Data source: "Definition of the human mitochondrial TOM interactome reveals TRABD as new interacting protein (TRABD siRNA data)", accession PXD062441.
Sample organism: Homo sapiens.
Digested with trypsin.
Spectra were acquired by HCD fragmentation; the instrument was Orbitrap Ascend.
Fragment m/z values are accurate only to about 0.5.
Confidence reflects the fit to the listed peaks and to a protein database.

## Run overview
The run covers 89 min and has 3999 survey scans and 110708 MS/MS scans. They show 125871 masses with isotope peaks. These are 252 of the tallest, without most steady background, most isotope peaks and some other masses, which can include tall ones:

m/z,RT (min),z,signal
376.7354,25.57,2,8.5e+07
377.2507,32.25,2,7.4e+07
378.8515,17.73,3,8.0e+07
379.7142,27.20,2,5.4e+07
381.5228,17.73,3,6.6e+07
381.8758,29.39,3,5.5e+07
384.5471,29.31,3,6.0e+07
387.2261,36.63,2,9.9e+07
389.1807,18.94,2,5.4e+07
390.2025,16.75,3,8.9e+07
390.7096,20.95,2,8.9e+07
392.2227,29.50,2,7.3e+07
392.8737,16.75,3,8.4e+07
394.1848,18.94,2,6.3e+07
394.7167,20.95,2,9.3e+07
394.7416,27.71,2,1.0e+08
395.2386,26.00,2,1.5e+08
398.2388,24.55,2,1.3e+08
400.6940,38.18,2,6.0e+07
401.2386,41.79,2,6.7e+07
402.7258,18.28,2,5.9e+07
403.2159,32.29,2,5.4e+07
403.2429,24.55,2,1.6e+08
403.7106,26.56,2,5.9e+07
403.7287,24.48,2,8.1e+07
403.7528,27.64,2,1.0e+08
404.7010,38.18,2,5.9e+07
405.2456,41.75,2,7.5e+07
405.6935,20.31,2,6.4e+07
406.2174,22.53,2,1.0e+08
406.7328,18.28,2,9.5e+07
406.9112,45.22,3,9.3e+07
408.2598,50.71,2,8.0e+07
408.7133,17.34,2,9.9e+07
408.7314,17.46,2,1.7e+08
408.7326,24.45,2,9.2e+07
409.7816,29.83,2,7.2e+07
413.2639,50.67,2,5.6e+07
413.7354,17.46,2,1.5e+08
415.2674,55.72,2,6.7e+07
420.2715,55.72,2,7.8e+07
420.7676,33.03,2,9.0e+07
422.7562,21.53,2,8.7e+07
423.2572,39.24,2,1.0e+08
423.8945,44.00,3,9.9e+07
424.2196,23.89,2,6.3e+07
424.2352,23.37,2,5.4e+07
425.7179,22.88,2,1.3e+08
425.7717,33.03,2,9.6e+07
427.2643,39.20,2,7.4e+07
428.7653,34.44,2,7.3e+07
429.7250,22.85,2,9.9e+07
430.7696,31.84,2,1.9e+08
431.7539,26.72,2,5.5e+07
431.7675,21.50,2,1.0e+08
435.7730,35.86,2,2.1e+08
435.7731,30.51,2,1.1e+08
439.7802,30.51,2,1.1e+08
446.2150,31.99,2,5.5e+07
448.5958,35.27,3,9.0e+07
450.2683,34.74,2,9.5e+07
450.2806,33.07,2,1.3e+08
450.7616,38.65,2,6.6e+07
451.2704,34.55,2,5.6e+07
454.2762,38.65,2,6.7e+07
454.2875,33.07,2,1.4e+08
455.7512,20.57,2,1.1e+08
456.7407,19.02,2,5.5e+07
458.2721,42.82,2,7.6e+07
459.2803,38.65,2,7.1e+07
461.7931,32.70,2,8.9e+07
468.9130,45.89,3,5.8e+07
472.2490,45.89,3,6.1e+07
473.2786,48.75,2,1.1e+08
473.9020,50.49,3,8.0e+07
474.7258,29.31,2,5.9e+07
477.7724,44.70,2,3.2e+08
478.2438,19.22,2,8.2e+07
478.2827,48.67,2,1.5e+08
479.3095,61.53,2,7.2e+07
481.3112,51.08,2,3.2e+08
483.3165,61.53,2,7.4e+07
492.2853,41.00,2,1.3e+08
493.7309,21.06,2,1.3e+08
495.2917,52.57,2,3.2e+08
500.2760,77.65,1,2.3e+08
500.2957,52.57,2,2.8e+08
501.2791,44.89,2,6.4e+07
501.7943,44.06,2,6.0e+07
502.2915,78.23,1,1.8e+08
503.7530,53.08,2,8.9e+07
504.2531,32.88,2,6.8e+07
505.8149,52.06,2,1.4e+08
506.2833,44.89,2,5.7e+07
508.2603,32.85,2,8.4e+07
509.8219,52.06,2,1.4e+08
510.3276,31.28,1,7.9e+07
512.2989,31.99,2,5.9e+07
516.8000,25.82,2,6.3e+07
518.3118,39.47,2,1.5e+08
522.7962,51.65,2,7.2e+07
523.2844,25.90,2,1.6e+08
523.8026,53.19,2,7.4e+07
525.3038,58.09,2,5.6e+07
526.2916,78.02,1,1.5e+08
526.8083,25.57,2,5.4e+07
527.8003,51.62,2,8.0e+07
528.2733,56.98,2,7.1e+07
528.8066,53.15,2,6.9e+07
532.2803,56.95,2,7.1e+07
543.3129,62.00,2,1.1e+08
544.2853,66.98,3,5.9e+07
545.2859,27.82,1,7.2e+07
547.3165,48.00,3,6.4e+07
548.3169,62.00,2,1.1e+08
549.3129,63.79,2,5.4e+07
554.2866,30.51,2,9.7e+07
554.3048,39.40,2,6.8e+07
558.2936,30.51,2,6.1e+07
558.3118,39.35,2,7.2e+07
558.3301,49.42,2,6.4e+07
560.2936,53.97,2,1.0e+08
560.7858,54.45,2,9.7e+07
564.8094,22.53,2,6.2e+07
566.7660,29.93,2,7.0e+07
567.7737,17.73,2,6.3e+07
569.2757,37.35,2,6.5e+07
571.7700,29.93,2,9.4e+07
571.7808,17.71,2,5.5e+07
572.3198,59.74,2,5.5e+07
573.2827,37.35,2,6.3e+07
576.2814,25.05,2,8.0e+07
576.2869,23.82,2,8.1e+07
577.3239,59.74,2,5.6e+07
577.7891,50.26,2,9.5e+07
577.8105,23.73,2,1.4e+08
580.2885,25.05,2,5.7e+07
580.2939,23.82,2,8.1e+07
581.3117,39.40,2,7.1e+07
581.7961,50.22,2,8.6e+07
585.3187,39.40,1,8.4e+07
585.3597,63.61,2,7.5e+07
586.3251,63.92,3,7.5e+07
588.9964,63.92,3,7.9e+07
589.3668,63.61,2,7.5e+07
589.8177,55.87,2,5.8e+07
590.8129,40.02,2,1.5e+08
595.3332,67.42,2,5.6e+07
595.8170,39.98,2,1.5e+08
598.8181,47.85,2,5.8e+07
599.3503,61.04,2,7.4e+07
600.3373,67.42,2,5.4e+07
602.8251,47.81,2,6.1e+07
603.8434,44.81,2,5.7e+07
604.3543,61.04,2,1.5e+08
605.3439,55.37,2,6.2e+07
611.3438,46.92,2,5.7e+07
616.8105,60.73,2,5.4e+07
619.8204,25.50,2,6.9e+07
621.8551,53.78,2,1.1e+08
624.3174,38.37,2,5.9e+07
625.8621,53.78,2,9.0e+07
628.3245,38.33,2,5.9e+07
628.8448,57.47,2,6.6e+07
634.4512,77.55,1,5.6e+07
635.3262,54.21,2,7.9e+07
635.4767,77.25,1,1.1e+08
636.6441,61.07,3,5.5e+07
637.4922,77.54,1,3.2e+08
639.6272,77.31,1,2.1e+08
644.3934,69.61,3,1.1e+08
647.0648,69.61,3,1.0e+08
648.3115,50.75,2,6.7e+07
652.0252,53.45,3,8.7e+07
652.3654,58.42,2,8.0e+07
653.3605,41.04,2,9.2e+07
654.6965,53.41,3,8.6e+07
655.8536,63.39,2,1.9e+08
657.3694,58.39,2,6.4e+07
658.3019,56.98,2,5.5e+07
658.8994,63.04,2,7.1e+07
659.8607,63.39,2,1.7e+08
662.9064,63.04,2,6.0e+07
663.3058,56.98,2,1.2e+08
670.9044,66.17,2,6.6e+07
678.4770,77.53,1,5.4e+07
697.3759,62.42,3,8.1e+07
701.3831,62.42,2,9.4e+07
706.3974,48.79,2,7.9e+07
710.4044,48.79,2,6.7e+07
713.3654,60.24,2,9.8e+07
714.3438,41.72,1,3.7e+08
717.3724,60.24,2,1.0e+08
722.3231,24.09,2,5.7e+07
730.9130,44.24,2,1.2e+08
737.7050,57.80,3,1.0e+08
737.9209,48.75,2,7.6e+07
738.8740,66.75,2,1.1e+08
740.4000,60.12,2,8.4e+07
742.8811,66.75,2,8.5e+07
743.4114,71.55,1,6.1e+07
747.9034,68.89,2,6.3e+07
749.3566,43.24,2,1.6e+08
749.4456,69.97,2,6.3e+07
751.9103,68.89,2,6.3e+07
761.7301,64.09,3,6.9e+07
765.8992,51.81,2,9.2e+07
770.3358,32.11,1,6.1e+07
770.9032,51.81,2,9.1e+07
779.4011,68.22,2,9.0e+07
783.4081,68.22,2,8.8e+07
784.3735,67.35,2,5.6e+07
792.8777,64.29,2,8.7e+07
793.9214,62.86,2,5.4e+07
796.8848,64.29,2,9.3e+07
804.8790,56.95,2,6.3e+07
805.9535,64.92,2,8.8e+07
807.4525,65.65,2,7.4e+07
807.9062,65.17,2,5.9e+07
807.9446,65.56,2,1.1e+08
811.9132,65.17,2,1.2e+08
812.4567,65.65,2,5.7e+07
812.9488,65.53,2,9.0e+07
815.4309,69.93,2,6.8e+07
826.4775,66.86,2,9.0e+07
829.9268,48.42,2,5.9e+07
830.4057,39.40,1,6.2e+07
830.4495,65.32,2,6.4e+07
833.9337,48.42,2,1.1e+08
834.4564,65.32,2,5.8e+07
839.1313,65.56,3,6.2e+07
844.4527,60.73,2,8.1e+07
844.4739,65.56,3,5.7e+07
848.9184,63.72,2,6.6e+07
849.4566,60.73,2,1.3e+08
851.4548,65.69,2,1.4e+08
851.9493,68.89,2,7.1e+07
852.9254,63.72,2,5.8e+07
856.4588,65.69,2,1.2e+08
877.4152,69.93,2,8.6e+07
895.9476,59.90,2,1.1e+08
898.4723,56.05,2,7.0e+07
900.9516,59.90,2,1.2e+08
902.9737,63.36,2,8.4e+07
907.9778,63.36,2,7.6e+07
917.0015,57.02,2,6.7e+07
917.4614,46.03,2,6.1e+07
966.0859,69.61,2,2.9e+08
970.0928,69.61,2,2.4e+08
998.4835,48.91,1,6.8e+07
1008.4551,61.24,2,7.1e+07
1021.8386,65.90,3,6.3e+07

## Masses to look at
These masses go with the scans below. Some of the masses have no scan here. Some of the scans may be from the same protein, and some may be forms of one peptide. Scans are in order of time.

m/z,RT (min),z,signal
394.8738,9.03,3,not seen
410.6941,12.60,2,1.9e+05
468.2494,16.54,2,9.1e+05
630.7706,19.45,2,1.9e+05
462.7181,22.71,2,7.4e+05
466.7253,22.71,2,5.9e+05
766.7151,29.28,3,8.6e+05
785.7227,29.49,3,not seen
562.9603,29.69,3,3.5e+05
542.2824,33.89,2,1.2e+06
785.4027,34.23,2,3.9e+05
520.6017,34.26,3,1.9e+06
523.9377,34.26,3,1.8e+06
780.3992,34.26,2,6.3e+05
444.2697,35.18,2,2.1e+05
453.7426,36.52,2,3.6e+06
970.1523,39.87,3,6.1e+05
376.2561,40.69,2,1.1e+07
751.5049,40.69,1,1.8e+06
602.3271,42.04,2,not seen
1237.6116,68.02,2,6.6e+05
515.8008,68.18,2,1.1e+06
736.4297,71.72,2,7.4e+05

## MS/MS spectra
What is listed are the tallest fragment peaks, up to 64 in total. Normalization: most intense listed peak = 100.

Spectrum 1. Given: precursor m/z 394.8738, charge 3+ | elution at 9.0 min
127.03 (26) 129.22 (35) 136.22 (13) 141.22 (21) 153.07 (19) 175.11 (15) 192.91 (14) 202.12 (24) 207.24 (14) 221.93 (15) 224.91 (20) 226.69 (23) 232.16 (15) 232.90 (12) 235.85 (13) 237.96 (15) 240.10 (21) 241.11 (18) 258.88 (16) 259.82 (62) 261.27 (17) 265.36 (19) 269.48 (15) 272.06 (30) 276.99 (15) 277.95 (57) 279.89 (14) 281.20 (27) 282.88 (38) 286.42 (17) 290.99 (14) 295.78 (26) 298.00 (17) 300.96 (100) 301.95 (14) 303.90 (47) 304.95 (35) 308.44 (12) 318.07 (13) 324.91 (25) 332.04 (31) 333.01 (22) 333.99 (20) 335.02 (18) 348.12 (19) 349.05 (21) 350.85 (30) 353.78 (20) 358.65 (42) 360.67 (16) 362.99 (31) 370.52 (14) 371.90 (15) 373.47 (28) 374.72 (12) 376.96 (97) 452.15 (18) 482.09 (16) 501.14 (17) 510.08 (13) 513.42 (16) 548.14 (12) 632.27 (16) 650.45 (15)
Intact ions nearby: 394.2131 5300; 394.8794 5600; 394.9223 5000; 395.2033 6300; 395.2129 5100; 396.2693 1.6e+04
Annotation: none made
Peptide matches: unknown

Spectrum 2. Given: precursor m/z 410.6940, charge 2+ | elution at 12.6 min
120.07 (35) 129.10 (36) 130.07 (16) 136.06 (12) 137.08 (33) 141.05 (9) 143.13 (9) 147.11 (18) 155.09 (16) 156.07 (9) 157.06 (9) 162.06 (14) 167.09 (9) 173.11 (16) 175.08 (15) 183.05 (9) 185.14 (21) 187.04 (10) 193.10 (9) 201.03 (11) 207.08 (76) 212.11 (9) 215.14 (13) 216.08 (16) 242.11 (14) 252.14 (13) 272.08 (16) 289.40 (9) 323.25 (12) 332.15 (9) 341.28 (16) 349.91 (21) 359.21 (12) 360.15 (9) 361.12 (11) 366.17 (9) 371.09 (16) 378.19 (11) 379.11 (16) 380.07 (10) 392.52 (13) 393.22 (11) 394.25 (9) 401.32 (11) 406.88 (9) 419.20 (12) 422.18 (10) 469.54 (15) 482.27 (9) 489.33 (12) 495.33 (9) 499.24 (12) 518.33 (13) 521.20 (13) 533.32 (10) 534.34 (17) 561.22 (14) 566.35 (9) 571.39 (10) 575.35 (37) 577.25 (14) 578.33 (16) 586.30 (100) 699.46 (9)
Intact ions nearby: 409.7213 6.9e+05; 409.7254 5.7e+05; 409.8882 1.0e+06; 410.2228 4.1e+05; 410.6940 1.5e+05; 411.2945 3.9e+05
Annotation:
ion	m/z
y1+ +R[Label:13C(6)15N(4)]	185.14
y2+ +G	242.11
y3+ +E	371.09
y4+ +Q	499.24
y5+ +S	586.30
y1-H2O+	167.09
b5-H2O+	561.22
a2+	207.08
immonium F	120.07
Peptide matches:
1) SFSQEGR[Label:13C(6)15N(4)] (0.99)
Protein: RNA-binding protein RO60 (RO60, P10155)

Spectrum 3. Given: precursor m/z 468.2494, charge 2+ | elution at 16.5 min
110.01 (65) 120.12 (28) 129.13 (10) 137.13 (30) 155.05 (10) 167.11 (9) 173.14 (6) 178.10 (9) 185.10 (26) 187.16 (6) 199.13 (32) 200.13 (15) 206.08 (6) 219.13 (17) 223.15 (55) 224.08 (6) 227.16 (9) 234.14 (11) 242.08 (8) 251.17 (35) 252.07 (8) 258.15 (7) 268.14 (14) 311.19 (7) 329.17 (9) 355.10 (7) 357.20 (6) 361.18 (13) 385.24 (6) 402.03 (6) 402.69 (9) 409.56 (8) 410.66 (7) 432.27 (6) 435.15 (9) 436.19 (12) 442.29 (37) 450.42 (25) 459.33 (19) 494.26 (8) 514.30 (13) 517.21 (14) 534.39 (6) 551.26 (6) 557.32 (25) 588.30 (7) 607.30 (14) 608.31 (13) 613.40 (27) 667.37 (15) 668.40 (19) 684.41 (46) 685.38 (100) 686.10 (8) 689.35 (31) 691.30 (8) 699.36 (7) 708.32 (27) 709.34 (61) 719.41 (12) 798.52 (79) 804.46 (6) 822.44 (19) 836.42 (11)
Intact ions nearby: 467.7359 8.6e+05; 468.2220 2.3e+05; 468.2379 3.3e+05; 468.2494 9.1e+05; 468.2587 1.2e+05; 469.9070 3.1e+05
Annotation:
ion	m/z
y1+ +R[Label:13C(6)15N(4)]	185.10
y2+ +G	242.08
y3+ +S	329.17
y4+ +L	442.29
y5+ +D	557.32
y6+ +Q	685.38
y7+ +L	798.52
b2+ +HL	251.17
b4+ +QD	494.26
b5+ +L	607.30
y1-H2O+	167.11
y3-H2O+	311.19
y6-H2O+	667.37
b3-H2O+	361.18
a2+	223.15
prec-H2O++	459.33
Peptide matches:
1) HLQDLSGR[Label:13C(6)15N(4)] (0.99)
Protein: Alpha-2-macroglobulin receptor-associated protein (LRPAP1, P30533)

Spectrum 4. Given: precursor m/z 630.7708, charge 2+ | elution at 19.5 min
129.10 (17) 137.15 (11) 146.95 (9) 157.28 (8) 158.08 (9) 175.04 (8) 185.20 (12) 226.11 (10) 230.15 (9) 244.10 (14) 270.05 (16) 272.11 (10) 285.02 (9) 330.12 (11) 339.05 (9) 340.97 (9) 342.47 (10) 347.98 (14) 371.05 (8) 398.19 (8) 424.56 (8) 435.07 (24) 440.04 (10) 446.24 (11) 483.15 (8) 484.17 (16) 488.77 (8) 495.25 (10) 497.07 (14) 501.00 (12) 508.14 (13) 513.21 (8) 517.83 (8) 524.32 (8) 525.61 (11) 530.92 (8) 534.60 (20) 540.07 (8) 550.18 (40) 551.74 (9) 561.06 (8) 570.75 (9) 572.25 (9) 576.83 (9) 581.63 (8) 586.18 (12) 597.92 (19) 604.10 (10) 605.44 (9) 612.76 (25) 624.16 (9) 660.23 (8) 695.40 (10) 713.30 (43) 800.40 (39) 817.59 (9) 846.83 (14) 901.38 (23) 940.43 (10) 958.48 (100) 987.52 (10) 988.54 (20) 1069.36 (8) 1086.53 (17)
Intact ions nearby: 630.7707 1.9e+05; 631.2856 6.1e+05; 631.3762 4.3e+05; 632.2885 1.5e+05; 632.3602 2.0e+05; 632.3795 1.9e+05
Annotation:
ion	m/z
y1+ +R[Label:13C(6)15N(4)]	185.20
y3+ +SY	435.07
y4+ +D	550.18
y5+ +Y	713.30
y6+ +S	800.40
y7+ +T	901.38
y8+ +G	958.48
y9+ +Q	1086.53
b2+ +SS	175.04
y2-H2O+	330.12
y8-H2O+	940.43
y9-NH3+	1069.36
b2-H2O+	157.28
b3-H2O+	285.02
a2+	146.95
Peptide matches:
1) SSQGTSYDSYR[Label:13C(6)15N(4)] (0.99)
Protein: Gem-associated protein 4 (GEMIN4, P57678)

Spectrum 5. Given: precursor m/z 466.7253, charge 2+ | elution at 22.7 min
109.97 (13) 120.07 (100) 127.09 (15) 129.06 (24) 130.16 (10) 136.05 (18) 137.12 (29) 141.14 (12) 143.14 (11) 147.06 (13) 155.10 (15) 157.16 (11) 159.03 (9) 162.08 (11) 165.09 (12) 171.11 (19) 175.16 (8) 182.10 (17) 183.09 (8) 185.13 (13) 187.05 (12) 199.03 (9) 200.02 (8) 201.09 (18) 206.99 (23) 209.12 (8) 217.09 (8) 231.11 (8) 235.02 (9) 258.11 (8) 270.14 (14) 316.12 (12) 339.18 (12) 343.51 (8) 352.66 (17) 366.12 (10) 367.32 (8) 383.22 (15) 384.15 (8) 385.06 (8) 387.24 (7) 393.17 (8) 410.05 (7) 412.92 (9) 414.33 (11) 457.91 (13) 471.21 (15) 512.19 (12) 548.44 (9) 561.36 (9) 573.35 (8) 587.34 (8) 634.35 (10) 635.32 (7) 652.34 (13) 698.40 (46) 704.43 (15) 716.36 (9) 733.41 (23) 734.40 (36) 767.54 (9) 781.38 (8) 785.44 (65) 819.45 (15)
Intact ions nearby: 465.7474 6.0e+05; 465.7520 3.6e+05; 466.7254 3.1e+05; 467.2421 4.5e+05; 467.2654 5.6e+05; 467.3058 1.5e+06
Annotation:
ion	m/z
y1+ +K[Label:13C(6)15N(2)]	155.10
y2+ +D	270.14
y3+ +L	383.22
y4+ +E	512.19
y6+ +GE	698.40
y7+ +S	785.44
b2+ +FS	235.02
y1-H2O+	137.12
b2-H2O+	217.09
y7++ or a4+	393.17
prec-H2O++	457.91
Peptide matches:
1) FSGEELDK[Label:13C(6)15N(2)] (0.99)
Protein: Alpha-2-macroglobulin receptor-associated protein (LRPAP1, P30533)

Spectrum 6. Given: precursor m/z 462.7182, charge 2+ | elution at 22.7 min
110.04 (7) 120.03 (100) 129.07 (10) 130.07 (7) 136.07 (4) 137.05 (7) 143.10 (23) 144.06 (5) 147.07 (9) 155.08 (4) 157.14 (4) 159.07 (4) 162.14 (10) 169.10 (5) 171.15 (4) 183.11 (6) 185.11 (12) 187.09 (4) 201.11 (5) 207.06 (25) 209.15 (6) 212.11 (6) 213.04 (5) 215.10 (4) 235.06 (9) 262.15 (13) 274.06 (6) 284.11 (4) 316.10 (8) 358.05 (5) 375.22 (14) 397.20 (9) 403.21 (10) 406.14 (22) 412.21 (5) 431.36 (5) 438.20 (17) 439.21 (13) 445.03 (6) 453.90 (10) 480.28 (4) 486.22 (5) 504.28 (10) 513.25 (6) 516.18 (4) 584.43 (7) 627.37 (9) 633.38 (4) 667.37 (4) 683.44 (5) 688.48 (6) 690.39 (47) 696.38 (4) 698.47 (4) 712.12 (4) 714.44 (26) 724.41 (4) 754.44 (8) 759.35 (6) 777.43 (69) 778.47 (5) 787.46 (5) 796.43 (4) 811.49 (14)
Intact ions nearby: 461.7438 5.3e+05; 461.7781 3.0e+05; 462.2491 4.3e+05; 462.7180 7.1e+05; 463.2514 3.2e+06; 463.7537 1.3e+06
Relative to scan 5, the neutral mass is about 8.01 Da lighter. The peaks in common include that scan's b2+. Moved by the same mass: scan 5's y1+ to 147.07, y2+ to 262.15, y3+ to 375.22, y4+ to 504.28, y6+ to 690.39.
Annotation:
ion	m/z
y1+ +K	147.07
y2+ +D	262.15
y3+ +L	375.22
y4+ +E	504.28
y5+ +E	633.38
y6+ +G	690.39
y7+ +S	777.43
b2+ +FS	235.06
y1-H2O+	129.07
y4-H2O+	486.22
y7-H2O+	759.35
b3-H2O+	274.06
b4-H2O+	403.21
a2+	207.06
prec-H2O++	453.90
Peptide matches:
1) FSGEELDK (0.99)
Protein: Alpha-2-macroglobulin receptor-associated protein (LRPAP1, P30533)

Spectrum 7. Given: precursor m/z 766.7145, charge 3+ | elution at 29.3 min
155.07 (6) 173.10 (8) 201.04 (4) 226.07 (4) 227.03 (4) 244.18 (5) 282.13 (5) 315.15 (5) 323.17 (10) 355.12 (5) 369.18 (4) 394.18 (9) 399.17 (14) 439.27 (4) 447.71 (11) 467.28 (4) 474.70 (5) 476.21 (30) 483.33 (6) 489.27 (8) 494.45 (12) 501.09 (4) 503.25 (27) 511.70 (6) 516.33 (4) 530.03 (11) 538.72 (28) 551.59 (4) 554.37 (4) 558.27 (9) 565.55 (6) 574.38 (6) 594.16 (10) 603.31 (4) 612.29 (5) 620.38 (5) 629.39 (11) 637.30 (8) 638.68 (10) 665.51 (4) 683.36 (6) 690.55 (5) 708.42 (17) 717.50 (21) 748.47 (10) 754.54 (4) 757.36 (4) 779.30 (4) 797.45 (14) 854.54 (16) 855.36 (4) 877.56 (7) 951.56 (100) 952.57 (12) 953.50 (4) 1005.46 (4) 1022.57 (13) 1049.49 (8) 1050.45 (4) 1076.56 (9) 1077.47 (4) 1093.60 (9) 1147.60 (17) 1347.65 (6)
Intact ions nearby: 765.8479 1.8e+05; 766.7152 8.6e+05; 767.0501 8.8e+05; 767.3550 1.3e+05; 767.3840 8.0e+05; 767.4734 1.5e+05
Annotation:
ion	m/z
y2+ +PK	244.18
y6+	558.27
y7+ +A	629.39
y9+ +PA	797.45
y9++	399.17
y10+ +G	854.54
y11+ +P	951.56
y11++	476.21
y12+ +A	1022.57
y13+ +A	1093.60
b2+ +AE	201.04
b12++	638.68
b13+ +A	1347.65
y5-H2O+	483.33
y7-NH3+	612.29
y8-NH3+	683.36
b13-H2O++	665.51
a2+	173.10
y12-NH3++ or y12-H2O++	503.25
b23++ or y13-NH3+	1076.56
y10+ iso1	855.36
Peptide matches:
1) AEPPKAPEQEQAAPGPAAGGEAPK (0.99)
Protein: Brain acid soluble protein 1 (BASP1, P80723)

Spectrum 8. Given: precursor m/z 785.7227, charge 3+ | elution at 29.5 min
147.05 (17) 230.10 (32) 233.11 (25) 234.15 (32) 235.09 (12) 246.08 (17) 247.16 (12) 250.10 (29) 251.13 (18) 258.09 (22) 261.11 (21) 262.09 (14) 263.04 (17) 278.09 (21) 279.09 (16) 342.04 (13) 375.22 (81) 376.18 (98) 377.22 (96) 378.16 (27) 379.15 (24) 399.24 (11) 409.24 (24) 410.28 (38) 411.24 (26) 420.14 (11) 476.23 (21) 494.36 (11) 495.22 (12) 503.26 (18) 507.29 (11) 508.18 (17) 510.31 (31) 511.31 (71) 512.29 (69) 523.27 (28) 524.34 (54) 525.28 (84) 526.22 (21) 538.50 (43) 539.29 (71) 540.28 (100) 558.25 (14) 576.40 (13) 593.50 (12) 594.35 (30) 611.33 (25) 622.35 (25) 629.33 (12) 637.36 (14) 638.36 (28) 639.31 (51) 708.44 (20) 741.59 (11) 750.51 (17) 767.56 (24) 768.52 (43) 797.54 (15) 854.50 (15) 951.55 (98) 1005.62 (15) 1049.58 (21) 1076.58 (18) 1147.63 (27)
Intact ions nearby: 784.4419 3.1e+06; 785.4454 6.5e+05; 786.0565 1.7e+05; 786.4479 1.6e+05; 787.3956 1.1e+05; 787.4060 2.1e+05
Annotation:
ion	m/z
y1+ +K	147.05
y6+	558.25
y7+ +A	629.33
y9+ +PA	797.54
y9++	399.24
y10+ +G	854.50
y11+ +P	951.55
y11++	476.23
b5+	523.27
b6+ +A	594.35
b9+ +PE[Carbamidomethyl]Q	1005.62
b6-H2O+	576.40
y14++ or y7-H2O+	611.33
Peptide matches:
1) AEPPKAPE[Carbamidomethyl]QEQAAPGPAAGGEAPK (0.35)
2) [Carbamidomethyl]-AEPPKAPEQEQAAPGPAAGGEAPK (0.30)
Protein: Brain acid soluble protein 1 (BASP1, P80723), if the peptide is right

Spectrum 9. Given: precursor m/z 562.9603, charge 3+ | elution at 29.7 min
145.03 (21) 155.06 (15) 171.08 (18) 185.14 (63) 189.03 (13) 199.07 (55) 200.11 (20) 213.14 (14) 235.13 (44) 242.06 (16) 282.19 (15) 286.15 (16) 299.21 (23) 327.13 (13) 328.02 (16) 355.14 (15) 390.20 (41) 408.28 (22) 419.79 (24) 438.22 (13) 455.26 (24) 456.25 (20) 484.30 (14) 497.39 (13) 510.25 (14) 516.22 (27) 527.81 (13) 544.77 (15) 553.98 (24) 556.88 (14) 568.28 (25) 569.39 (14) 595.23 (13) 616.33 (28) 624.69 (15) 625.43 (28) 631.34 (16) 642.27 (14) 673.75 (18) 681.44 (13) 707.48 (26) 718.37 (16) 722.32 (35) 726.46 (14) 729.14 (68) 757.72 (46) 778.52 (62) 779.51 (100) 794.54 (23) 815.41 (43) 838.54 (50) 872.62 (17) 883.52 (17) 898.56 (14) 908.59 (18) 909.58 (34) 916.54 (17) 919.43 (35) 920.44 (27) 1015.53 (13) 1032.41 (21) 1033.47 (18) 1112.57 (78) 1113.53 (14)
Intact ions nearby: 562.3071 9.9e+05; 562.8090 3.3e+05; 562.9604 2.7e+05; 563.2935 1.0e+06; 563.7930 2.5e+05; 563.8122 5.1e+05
Annotation:
ion	m/z
y1+ +R[Label:13C(6)15N(4)]	185.14
y2+ +T	286.15
y4+ +TE	516.22
y5+ +D	631.34
y6+ +S	718.37
y7+ +P	815.41
y7++	408.28
y8+ +T	916.54
y9+ +V	1015.53
y10+ +P	1112.57
y10++	556.88
y11++ +H	625.43
y12++ +P	673.75
y14++ +LQ	794.54
b2+ +VL	213.14
b4+ +QP	438.22
b8+	872.62
y10+ iso1	1113.53
Peptide matches:
1) VLQPHPVTPSDTETR[Label:13C(6)15N(4)] (0.99)
Protein: Gem-associated protein 4 (GEMIN4, P57678)

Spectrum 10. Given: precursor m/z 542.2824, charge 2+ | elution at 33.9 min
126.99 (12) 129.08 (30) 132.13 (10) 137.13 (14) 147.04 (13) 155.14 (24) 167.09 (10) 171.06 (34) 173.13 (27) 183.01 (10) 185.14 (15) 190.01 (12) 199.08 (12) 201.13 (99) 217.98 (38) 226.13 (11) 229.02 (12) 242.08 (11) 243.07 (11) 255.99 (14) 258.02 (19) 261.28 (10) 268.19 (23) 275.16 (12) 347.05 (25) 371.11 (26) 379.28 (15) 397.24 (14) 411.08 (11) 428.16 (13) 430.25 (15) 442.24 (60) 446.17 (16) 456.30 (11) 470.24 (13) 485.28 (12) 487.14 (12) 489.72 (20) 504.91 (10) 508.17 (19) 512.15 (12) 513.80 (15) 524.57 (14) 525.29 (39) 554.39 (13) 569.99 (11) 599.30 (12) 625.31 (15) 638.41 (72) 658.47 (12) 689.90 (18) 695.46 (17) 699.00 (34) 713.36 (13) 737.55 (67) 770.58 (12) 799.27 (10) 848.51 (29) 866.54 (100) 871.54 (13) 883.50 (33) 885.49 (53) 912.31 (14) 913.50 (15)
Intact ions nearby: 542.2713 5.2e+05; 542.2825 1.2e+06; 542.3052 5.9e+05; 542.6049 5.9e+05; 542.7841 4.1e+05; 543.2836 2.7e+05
Annotation:
ion	m/z
y1+ +K[Label:13C(6)15N(2)]	155.14
y2+ +I	268.19
y3+ +E	397.24
y4+ +Q	525.29
y5+ +I	638.41
y6+ +V	737.55
y7+ +E	866.54
y8++ +C[Carbamidomethyl]	513.80
b2+ +GC[Carbamidomethyl]	217.98
b3+ +E	347.05
b4+ +V	446.17
y1-H2O+	137.13
y3-H2O+	379.28
y7-H2O+	848.51
b4-H2O+	428.16
a2+	190.01
Peptide matches:
1) GC[Carbamidomethyl]EVIQEIK[Label:13C(6)15N(2)] (0.99)
Protein: RNA-binding protein RO60 (RO60, P10155)

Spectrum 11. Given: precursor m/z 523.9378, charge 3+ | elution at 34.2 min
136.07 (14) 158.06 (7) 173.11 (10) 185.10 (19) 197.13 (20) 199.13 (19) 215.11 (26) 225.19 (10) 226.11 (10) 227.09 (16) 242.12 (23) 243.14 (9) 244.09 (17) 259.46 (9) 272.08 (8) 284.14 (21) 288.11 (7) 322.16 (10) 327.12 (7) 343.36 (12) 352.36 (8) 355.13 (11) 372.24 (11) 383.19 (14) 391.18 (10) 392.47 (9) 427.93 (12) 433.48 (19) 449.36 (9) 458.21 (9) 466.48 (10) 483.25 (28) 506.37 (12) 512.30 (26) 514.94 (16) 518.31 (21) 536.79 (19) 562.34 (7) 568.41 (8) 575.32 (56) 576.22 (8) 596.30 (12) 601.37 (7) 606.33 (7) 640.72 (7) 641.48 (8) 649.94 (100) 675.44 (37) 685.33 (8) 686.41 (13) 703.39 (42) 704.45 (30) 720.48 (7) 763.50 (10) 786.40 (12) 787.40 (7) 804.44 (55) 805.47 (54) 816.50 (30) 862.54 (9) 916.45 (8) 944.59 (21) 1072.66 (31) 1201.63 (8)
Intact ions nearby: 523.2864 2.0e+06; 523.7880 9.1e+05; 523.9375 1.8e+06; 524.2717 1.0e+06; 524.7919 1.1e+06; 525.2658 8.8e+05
Annotation:
ion	m/z
y1+ +R[Label:13C(6)15N(4)]	185.10
y2+ +H	322.16
y4+ +PV	518.31
y5+ +G	575.32
y5++	288.11
y6+ +Q	703.39
y6++	352.36
y7+ +L	816.50
y8+ +Q	944.59
y10+ +GA	1072.66
y10++	536.79
y11+ +E	1201.63
y11++	601.37
y12++ +P	649.94
b2+ +DG	173.11
b3+ +V	272.08
y6-H2O+	685.33
y6-NH3+	686.41
a3+	244.09
y5+ iso1	576.22
Peptide matches:
1) DGVPEGAQLQGPVHR[Label:13C(6)15N(4)] (0.99)
Protein: Y-box-binding protein 3 (YBX3, P16989)

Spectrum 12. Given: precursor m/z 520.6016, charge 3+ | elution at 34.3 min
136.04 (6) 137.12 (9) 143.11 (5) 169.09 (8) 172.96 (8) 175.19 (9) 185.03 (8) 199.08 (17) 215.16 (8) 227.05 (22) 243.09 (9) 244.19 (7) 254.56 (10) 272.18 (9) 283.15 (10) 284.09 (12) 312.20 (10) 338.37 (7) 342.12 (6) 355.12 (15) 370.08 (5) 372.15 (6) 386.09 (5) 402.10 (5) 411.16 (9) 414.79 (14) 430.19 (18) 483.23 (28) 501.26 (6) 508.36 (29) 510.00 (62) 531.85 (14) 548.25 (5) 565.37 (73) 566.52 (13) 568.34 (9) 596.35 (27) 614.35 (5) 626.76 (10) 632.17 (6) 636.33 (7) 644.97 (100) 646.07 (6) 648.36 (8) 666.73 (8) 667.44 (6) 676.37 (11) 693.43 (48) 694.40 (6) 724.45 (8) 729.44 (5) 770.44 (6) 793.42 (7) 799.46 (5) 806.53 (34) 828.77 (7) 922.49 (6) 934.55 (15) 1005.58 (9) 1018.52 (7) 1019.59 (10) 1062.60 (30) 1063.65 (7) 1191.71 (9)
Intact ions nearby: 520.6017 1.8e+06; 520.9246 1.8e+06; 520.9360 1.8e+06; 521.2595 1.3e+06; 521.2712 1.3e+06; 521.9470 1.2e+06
Compared with scan 11, this peptide measures about 10.01 Da lighter. Shared peaks include scan 11's b2+ and b3+. Shifted by that mass, divided by the ion's charge: scan 11's y1+ to 175.19, y2+ to 312.20, y4+ to 508.36, y5+ to 565.37, y5++ to 283.15.
Annotation:
ion	m/z
y1+ +R	175.19
y2+ +H	312.20
y3+ +V	411.16
y4+ +P	508.36
y5+ +G	565.37
y5++	283.15
y6+ +Q	693.43
y7+ +L	806.53
y8+ +Q	934.55
y9+ +A	1005.58
y10+ +G	1062.60
y10++	531.85
y10+++	355.12
y11+ +E	1191.71
y11++	596.35
y12++ +P	644.97
b2+ +DG	172.96
b3+ +V	272.18
y5-NH3+	548.25
y6-NH3+	676.37
y5+ iso1	566.52
y10+ iso1	1063.65
Peptide matches:
1) DGVPEGAQLQGPVHR (0.99)
Protein: Y-box-binding protein 3 (YBX3, P16989)

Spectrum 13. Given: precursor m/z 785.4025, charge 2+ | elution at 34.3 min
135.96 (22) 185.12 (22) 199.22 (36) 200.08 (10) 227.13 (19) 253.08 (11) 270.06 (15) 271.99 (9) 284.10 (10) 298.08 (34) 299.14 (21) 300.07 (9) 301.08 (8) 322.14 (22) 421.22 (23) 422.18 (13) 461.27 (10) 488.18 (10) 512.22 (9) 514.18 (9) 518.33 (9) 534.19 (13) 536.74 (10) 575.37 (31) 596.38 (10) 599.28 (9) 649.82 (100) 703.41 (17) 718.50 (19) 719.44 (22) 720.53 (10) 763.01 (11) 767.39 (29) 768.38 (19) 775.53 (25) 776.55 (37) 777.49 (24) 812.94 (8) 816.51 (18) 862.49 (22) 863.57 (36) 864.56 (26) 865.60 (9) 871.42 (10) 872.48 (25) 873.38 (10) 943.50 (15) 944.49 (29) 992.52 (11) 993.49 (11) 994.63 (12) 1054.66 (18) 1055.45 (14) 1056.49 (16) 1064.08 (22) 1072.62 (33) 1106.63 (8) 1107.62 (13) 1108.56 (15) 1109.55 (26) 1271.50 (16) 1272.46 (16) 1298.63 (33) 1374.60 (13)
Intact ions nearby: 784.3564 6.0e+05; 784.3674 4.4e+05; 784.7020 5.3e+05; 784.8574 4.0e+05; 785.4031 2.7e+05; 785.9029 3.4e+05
Same neutral mass as scan 11, in a different charge state and at about the same time. Recurring here: that scan's y4+, y5+, y6+, y7+, y8+, y10+, y10++ and y12++.
Annotation:
ion	m/z
y1+ +R[Label:13C(6)15N(4)]	185.12
y2+ +H	322.14
y3+ +V	421.22
y4+ +P	518.33
y5+ +G	575.37
y6+ +Q	703.41
y7+ +L	816.51
y8+ +Q	944.49
y10+ +GA	1072.62
y10++	536.74
y12+ +PE	1298.63
y12++	649.82
b3+ +DGV	271.99
prec-H2O++	776.55
Peptide matches:
1) DGVPEGAQLQGPVHR[Label:13C(6)15N(4)] (0.99)
Protein: Y-box-binding protein 3 (YBX3, P16989)

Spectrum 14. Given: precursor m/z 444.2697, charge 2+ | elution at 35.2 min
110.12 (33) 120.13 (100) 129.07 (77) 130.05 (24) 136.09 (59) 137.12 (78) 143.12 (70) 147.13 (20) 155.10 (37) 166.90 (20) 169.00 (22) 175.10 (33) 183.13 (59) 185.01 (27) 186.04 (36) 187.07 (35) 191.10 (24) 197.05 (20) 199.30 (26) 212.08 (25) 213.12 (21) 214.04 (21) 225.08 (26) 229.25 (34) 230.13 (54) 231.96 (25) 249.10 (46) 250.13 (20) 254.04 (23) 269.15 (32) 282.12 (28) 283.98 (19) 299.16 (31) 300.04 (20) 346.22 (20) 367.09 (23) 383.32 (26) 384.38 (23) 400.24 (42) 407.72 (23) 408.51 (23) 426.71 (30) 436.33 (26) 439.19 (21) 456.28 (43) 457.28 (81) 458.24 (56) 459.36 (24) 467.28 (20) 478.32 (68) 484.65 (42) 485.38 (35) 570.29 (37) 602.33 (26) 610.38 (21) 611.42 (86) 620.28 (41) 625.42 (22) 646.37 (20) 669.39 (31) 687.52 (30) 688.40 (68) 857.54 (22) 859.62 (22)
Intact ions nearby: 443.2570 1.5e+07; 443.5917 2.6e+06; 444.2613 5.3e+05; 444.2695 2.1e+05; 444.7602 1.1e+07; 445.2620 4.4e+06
Annotation:
ion	m/z
y1+ +R[Label:13C(6)15N(4)]	185.01
y2+ +P	282.12
y4+ +PV	478.32
y6+ +PL	688.40
b2+ +AG	129.07
Peptide matches:
1) AGAPLPVPR[Label:13C(6)15N(4)] (0.85)
Protein: Transcription factor GATA-6 (GATA6, Q92908)

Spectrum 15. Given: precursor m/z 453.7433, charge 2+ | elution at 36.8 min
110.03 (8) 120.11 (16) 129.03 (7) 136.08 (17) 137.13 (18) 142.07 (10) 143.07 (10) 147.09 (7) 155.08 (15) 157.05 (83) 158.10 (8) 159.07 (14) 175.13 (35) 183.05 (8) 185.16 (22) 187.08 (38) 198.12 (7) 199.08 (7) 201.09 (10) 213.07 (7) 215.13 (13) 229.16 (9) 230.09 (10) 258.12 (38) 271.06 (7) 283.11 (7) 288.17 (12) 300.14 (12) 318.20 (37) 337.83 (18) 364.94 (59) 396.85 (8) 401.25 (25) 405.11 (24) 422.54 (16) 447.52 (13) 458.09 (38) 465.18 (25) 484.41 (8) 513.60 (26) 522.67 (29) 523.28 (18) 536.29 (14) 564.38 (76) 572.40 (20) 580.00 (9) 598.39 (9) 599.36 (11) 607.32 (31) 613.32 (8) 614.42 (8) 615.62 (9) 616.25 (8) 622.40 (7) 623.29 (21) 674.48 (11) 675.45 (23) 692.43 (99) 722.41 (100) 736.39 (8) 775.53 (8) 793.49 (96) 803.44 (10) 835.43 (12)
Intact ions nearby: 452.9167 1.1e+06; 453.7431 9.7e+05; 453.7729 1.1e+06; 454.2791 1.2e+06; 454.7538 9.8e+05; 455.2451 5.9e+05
Annotation:
ion	m/z
y1+ +K[Label:13C(6)15N(2)]	155.08
y2+ +Y	318.20
y3+ +F	465.18
y4+ +A	536.29
y5+ +A	607.32
y6+ +D	722.41
y7+ +L	835.43
b2+ +AL	185.16
b3+ +D	300.14
y1-H2O+	137.13
b3-NH3+	283.11
a2+	157.05
immonium F	120.11
immonium Y	136.08
Peptide matches:
1) ALDAAFYK[Label:13C(6)15N(2)] (0.99)
Protein: RNA-binding protein RO60 (RO60, P10155)

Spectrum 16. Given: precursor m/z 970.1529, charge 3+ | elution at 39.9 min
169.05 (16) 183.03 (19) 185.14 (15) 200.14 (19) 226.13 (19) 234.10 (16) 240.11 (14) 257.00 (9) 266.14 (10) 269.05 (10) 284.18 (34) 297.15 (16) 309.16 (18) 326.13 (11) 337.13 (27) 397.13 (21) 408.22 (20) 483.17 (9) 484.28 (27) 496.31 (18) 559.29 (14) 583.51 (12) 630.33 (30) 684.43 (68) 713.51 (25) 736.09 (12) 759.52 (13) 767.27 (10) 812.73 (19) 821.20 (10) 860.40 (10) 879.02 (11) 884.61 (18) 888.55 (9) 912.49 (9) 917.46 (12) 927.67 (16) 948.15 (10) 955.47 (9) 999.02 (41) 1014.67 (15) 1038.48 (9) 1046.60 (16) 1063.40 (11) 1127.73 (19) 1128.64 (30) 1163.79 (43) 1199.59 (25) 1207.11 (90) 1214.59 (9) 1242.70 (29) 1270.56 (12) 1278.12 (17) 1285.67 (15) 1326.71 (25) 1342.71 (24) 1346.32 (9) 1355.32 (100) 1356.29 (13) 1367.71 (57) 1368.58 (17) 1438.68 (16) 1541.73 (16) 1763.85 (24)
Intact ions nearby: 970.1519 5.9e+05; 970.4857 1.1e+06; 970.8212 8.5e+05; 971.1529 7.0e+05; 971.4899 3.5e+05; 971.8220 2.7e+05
Annotation:
ion	m/z
y2+ +K[Label:13C(6)15N(2)]E	284.18
y4+ +TV	484.28
y5+ +V	583.51
y6+ +T	684.43
y9+ +SDQ	1014.67
y10+ +N	1128.64
y11+ +A	1199.59
y12+ +A	1270.56
y13+ +P	1367.71
y14+ +A	1438.68
y17+ +PVE	1763.85
y19++ +PK[Label:13C(6)15N(2)]	999.02
y20++ +E	1063.40
y23++ +SAE	1207.11
y25++ +AA	1278.12
y26++ +P	1326.71
y27++ +G	1355.32
b2+ +AQ	200.14
b6+	496.31
b10+	912.49
b15++	736.09
b16+ +A	1541.73
b20++	948.15
y2-H2O+	266.14
y27-H2O++	1346.32
b3-NH3+	240.11
b4-NH3+	337.13
b5-NH3+	408.22
y22++ or b24++	1163.79
b13+ or y24++	1242.70
y13+ iso1	1368.58
Peptide matches:
1) AQGPAASAEEPK[Label:13C(6)15N(2)]PVEAPAANSDQTVTVK[Label:13C(6)15N(2)]E (0.99)
Protein: Brain acid soluble protein 1 (BASP1, P80723)

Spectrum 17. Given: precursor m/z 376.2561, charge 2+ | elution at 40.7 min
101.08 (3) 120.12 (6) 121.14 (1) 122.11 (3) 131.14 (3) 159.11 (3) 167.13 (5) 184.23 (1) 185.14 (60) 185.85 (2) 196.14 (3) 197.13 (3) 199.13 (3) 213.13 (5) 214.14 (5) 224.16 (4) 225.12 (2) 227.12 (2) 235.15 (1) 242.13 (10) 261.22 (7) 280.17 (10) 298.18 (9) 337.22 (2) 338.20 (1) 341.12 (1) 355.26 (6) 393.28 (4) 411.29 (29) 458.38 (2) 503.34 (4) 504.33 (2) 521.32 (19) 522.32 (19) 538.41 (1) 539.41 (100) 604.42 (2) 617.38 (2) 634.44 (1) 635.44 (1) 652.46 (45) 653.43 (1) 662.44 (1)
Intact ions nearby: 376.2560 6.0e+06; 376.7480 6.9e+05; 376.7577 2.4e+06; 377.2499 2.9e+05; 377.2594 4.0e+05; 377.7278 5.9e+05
Annotation:
ion	m/z
y2+ +LR[Label:13C(6)15N(4)]	298.18
y3+ +I	411.29
y5+ +AG	539.41
y6+ +L	652.46
b2+ +VL	213.13
y1-H2O+	167.13
y2-H2O+	280.17
y3-H2O+	393.28
y5-H2O+	521.32
y5-NH3+	522.32
b2-NH3+	196.14
y1+ or a2+	185.14
y6+ iso1	653.43
Peptide matches:
1) VLAGILR[Label:13C(6)15N(4)] (0.98)
Protein: Gem-associated protein 4 (GEMIN4, P57678) (or a close relative)

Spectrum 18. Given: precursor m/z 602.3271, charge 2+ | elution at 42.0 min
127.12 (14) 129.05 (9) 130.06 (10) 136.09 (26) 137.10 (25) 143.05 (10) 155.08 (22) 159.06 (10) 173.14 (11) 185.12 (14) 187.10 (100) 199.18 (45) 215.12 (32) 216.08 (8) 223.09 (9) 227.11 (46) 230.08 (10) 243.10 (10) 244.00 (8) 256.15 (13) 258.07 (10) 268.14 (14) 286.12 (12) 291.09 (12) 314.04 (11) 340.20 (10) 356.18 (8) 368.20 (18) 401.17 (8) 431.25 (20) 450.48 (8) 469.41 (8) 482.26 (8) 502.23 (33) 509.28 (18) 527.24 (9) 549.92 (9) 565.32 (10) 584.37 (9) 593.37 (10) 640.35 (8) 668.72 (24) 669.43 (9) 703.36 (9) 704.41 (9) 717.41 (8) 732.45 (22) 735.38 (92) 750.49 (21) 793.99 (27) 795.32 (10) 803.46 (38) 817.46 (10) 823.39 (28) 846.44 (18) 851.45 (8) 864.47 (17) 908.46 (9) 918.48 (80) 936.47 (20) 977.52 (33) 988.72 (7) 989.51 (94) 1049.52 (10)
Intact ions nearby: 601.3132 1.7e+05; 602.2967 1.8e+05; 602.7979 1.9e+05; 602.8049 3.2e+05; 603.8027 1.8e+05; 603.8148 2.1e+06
Annotation:
ion	m/z
y1+ +K[Label:13C(6)15N(2)]	155.08
y2+ +L	268.14
y7+	851.45
y8++ +R[Label:13C(6)15N(4)]	509.28
b3+ +WR[Label:13C(6)15N(4)]P	450.48
b4+ +D	565.32
b6+ +EE	823.39
b7+ +I	936.47
b8+ +L	1049.52
b7-H2O+	918.48
prec-H2O++	593.37
Peptide matches:
1) WR[Label:13C(6)15N(4)]PDEEILK[Label:13C(6)15N(2)] (0.90)
Protein: RNA-binding protein RO60 (RO60, P10155)

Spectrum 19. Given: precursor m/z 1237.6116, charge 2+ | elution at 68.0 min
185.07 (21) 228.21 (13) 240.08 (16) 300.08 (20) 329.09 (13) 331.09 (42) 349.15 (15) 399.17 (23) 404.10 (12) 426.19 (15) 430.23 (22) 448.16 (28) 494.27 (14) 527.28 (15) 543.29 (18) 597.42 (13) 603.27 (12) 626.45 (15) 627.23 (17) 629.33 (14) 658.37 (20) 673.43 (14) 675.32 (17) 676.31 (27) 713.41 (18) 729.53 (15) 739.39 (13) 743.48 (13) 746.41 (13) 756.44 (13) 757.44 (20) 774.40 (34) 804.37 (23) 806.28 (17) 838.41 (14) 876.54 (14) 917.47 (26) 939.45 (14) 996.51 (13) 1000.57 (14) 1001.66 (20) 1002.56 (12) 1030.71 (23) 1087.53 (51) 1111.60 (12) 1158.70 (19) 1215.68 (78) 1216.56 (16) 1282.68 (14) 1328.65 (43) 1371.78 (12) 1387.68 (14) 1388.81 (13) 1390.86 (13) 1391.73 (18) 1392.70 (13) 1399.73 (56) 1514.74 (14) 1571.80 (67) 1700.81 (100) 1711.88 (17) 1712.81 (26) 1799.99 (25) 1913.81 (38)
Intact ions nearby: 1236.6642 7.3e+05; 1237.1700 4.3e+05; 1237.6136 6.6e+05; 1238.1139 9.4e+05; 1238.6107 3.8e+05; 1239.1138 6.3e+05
Annotation:
ion	m/z
y1+ +R[Label:13C(6)15N(4)]	185.07
y2+ +D	300.08
y3+ +V	399.17
y5+ +NY	676.31
y6+ +Q	804.37
y7+ +L	917.47
y8+ +L	1030.71
y9+ +G	1087.53
y10+ +A	1158.70
y11+ +G	1215.68
y12+ +L	1328.65
y13+ +A	1399.73
y14+ +D	1514.74
y15+ +G	1571.80
y16+ +E	1700.81
y17+ +V	1799.99
y18+ +N	1913.81
b3+ +SC[Carbamidomethyl]T	349.15
b4+ +V	448.16
b6+ +LN	675.32
b7+ +V	774.40
b14+	1387.68
b3-H2O+	331.09
b4-H2O+	430.23
b5-H2O+	543.29
b7-H2O+	756.44
b7-NH3+	757.44
a7+	746.41
y5-H2O+ or b6-NH3+	658.37
y11+ iso1	1216.56
b14+ iso1	1388.81
Peptide matches:
1) SC[Carbamidomethyl]TVLNVEGDALGAGLLQNYVDR[Label:13C(6)15N(4)] (0.99)
Protein: Neutral amino acid transporter B(0) (SLC1A5, Q15758)

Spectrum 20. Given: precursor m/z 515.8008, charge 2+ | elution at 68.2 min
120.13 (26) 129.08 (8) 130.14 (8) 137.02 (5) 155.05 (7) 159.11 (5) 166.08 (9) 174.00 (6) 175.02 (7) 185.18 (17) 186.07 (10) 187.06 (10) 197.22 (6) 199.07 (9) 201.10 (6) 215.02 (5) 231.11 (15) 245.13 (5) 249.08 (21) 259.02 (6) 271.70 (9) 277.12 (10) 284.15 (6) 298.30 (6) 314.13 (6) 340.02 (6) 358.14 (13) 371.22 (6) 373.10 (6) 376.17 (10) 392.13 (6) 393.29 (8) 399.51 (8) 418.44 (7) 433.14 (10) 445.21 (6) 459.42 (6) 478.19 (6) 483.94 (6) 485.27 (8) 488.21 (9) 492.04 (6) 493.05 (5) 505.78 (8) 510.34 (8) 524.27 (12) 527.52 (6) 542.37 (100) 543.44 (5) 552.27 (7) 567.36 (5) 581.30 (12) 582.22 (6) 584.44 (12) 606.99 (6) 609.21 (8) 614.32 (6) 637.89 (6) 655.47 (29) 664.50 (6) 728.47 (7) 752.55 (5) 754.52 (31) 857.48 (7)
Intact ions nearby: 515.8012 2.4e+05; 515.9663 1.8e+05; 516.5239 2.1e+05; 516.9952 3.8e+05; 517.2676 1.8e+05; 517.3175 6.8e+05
Annotation:
ion	m/z
y1+ +R[Label:13C(6)15N(4)]	185.18
y2+ +L	298.30
y4+ +PF	542.37
y4++	271.70
y5+ +L	655.47
y6+ +V	754.52
b2+ +EF	277.12
b3+ +V	376.17
b3-H2O+	358.14
a2+	249.08
immonium F	120.13
y4+ iso1	543.44
Peptide matches:
1) EFVLPFLR[Label:13C(6)15N(4)] (0.99)
Protein: Gem-associated protein 4 (GEMIN4, P57678)

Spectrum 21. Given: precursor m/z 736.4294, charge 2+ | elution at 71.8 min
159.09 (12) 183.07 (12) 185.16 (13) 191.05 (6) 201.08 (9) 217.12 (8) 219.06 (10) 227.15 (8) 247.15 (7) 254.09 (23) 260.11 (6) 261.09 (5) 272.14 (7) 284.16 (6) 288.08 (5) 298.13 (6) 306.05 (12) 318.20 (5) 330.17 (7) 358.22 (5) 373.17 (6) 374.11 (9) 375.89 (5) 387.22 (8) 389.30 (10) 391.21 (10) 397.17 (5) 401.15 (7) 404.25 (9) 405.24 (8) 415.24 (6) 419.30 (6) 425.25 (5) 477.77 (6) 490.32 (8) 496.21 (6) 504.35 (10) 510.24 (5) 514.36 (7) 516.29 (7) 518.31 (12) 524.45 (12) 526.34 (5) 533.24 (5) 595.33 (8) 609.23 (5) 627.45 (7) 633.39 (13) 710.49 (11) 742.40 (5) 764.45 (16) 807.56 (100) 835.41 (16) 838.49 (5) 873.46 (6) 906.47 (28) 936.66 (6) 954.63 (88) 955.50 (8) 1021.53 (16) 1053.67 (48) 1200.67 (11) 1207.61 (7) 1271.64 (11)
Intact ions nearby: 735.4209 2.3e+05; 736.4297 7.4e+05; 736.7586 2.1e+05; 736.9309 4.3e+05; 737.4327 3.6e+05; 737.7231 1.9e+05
Annotation:
ion	m/z
y1+ +R[Label:13C(6)15N(4)]	185.16
y2+ +L	298.13
y4+ +LL	524.45
y6+ +GE	710.49
y7+ +P	807.56
y7++	404.25
y8+ +F	954.63
y8++	477.77
y9+ +V	1053.67
y10+ +F	1200.67
y11+ +A	1271.64
b2+ +LS	201.08
b3+ +A	272.14
b4+ +F	419.30
b5+ +V	518.31
y8-H2O+	936.66
b2-H2O+	183.07
b3-H2O+	254.09
a4+	391.21
a5+	490.32
y8+ iso1	955.50
Peptide matches:
1) LSAFVFPGELLLR[Label:13C(6)15N(4)] (0.99)
Protein: Neutral amino acid transporter B(0) (SLC1A5, Q15758)

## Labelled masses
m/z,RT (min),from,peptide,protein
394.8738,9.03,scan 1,unassigned,-
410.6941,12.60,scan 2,SFSQEGR[Label:13C(6)15N(4)],RO60
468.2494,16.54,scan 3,HLQDLSGR[Label:13C(6)15N(4)],LRPAP1
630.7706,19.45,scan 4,SSQGTSYDSYR[Label:13C(6)15N(4)],GEMIN4
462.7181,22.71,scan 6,FSGEELDK,LRPAP1
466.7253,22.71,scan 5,FSGEELDK[Label:13C(6)15N(2)],LRPAP1
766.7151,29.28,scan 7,AEPPKAPEQEQAAPGPAAGGEAPK,BASP1
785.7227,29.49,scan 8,AEPPKAPE[Carbamidomethyl]QEQAAPGPAAGGEAPK (only a guess),"BASP1, if the peptide is right"
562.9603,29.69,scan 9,VLQPHPVTPSDTETR[Label:13C(6)15N(4)],GEMIN4
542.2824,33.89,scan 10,GC[Carbamidomethyl]EVIQEIK[Label:13C(6)15N(2)],RO60
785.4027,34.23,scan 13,DGVPEGAQLQGPVHR[Label:13C(6)15N(4)],YBX3
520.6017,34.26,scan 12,DGVPEGAQLQGPVHR,YBX3
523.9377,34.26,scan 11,DGVPEGAQLQGPVHR[Label:13C(6)15N(4)],YBX3
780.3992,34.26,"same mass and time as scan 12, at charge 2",DGVPEGAQLQGPVHR,YBX3
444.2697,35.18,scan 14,AGAPLPVPR[Label:13C(6)15N(4)],GATA6
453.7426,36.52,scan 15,ALDAAFYK[Label:13C(6)15N(2)],RO60
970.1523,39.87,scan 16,AQGPAASAEEPK[Label:13C(6)15N(2)]PVEAPAANSDQTVTVK[Label:13C(6)15N(2)]E,BASP1
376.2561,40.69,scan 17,VLAGILR[Label:13C(6)15N(4)],GEMIN4 (or a close relative)
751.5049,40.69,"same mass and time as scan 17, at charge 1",VLAGILR[Label:13C(6)15N(4)],GEMIN4 (or a close relative)
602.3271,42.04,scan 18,WR[Label:13C(6)15N(4)]PDEEILK[Label:13C(6)15N(2)],RO60
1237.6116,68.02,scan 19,SC[Carbamidomethyl]TVLNVEGDALGAGLLQNYVDR[Label:13C(6)15N(4)],SLC1A5
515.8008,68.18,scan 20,EFVLPFLR[Label:13C(6)15N(4)],GEMIN4
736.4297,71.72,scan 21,LSAFVFPGELLLR[Label:13C(6)15N(4)],SLC1A5

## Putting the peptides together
- Scans 2, 10, 15 and 18: 4 peptides of RNA-binding protein RO60 (RO60, P10155). These scans cover residues 70-85 and 343-359 of its 538 residues.
- Scans 3, 5 and 6: 2 peptides of Alpha-2-macroglobulin receptor-associated protein (LRPAP1, P30533). These scans cover residues 164-171 and 341-348 of its 357 residues.
- Scans 4, 9, 17 and 20: 4 peptides of Gem-associated protein 4 (GEMIN4, P57678). These scans cover residues 77-91, 337-347, 498-504 and 654-661 of its 1058 residues. 1 of the peptides could also come from a close relative.
- Scans 7 and 16: 2 peptides of Brain acid soluble protein 1 (BASP1, P80723). These scans cover residues 98-121 and 199-227 of its 227 residues. Scan 8 may belong here too.
- Scans 19 and 21: 2 peptides of Neutral amino acid transporter B(0) (SLC1A5, Q15758). These scans cover residues 86-98 and 466-488 of its 541 residues.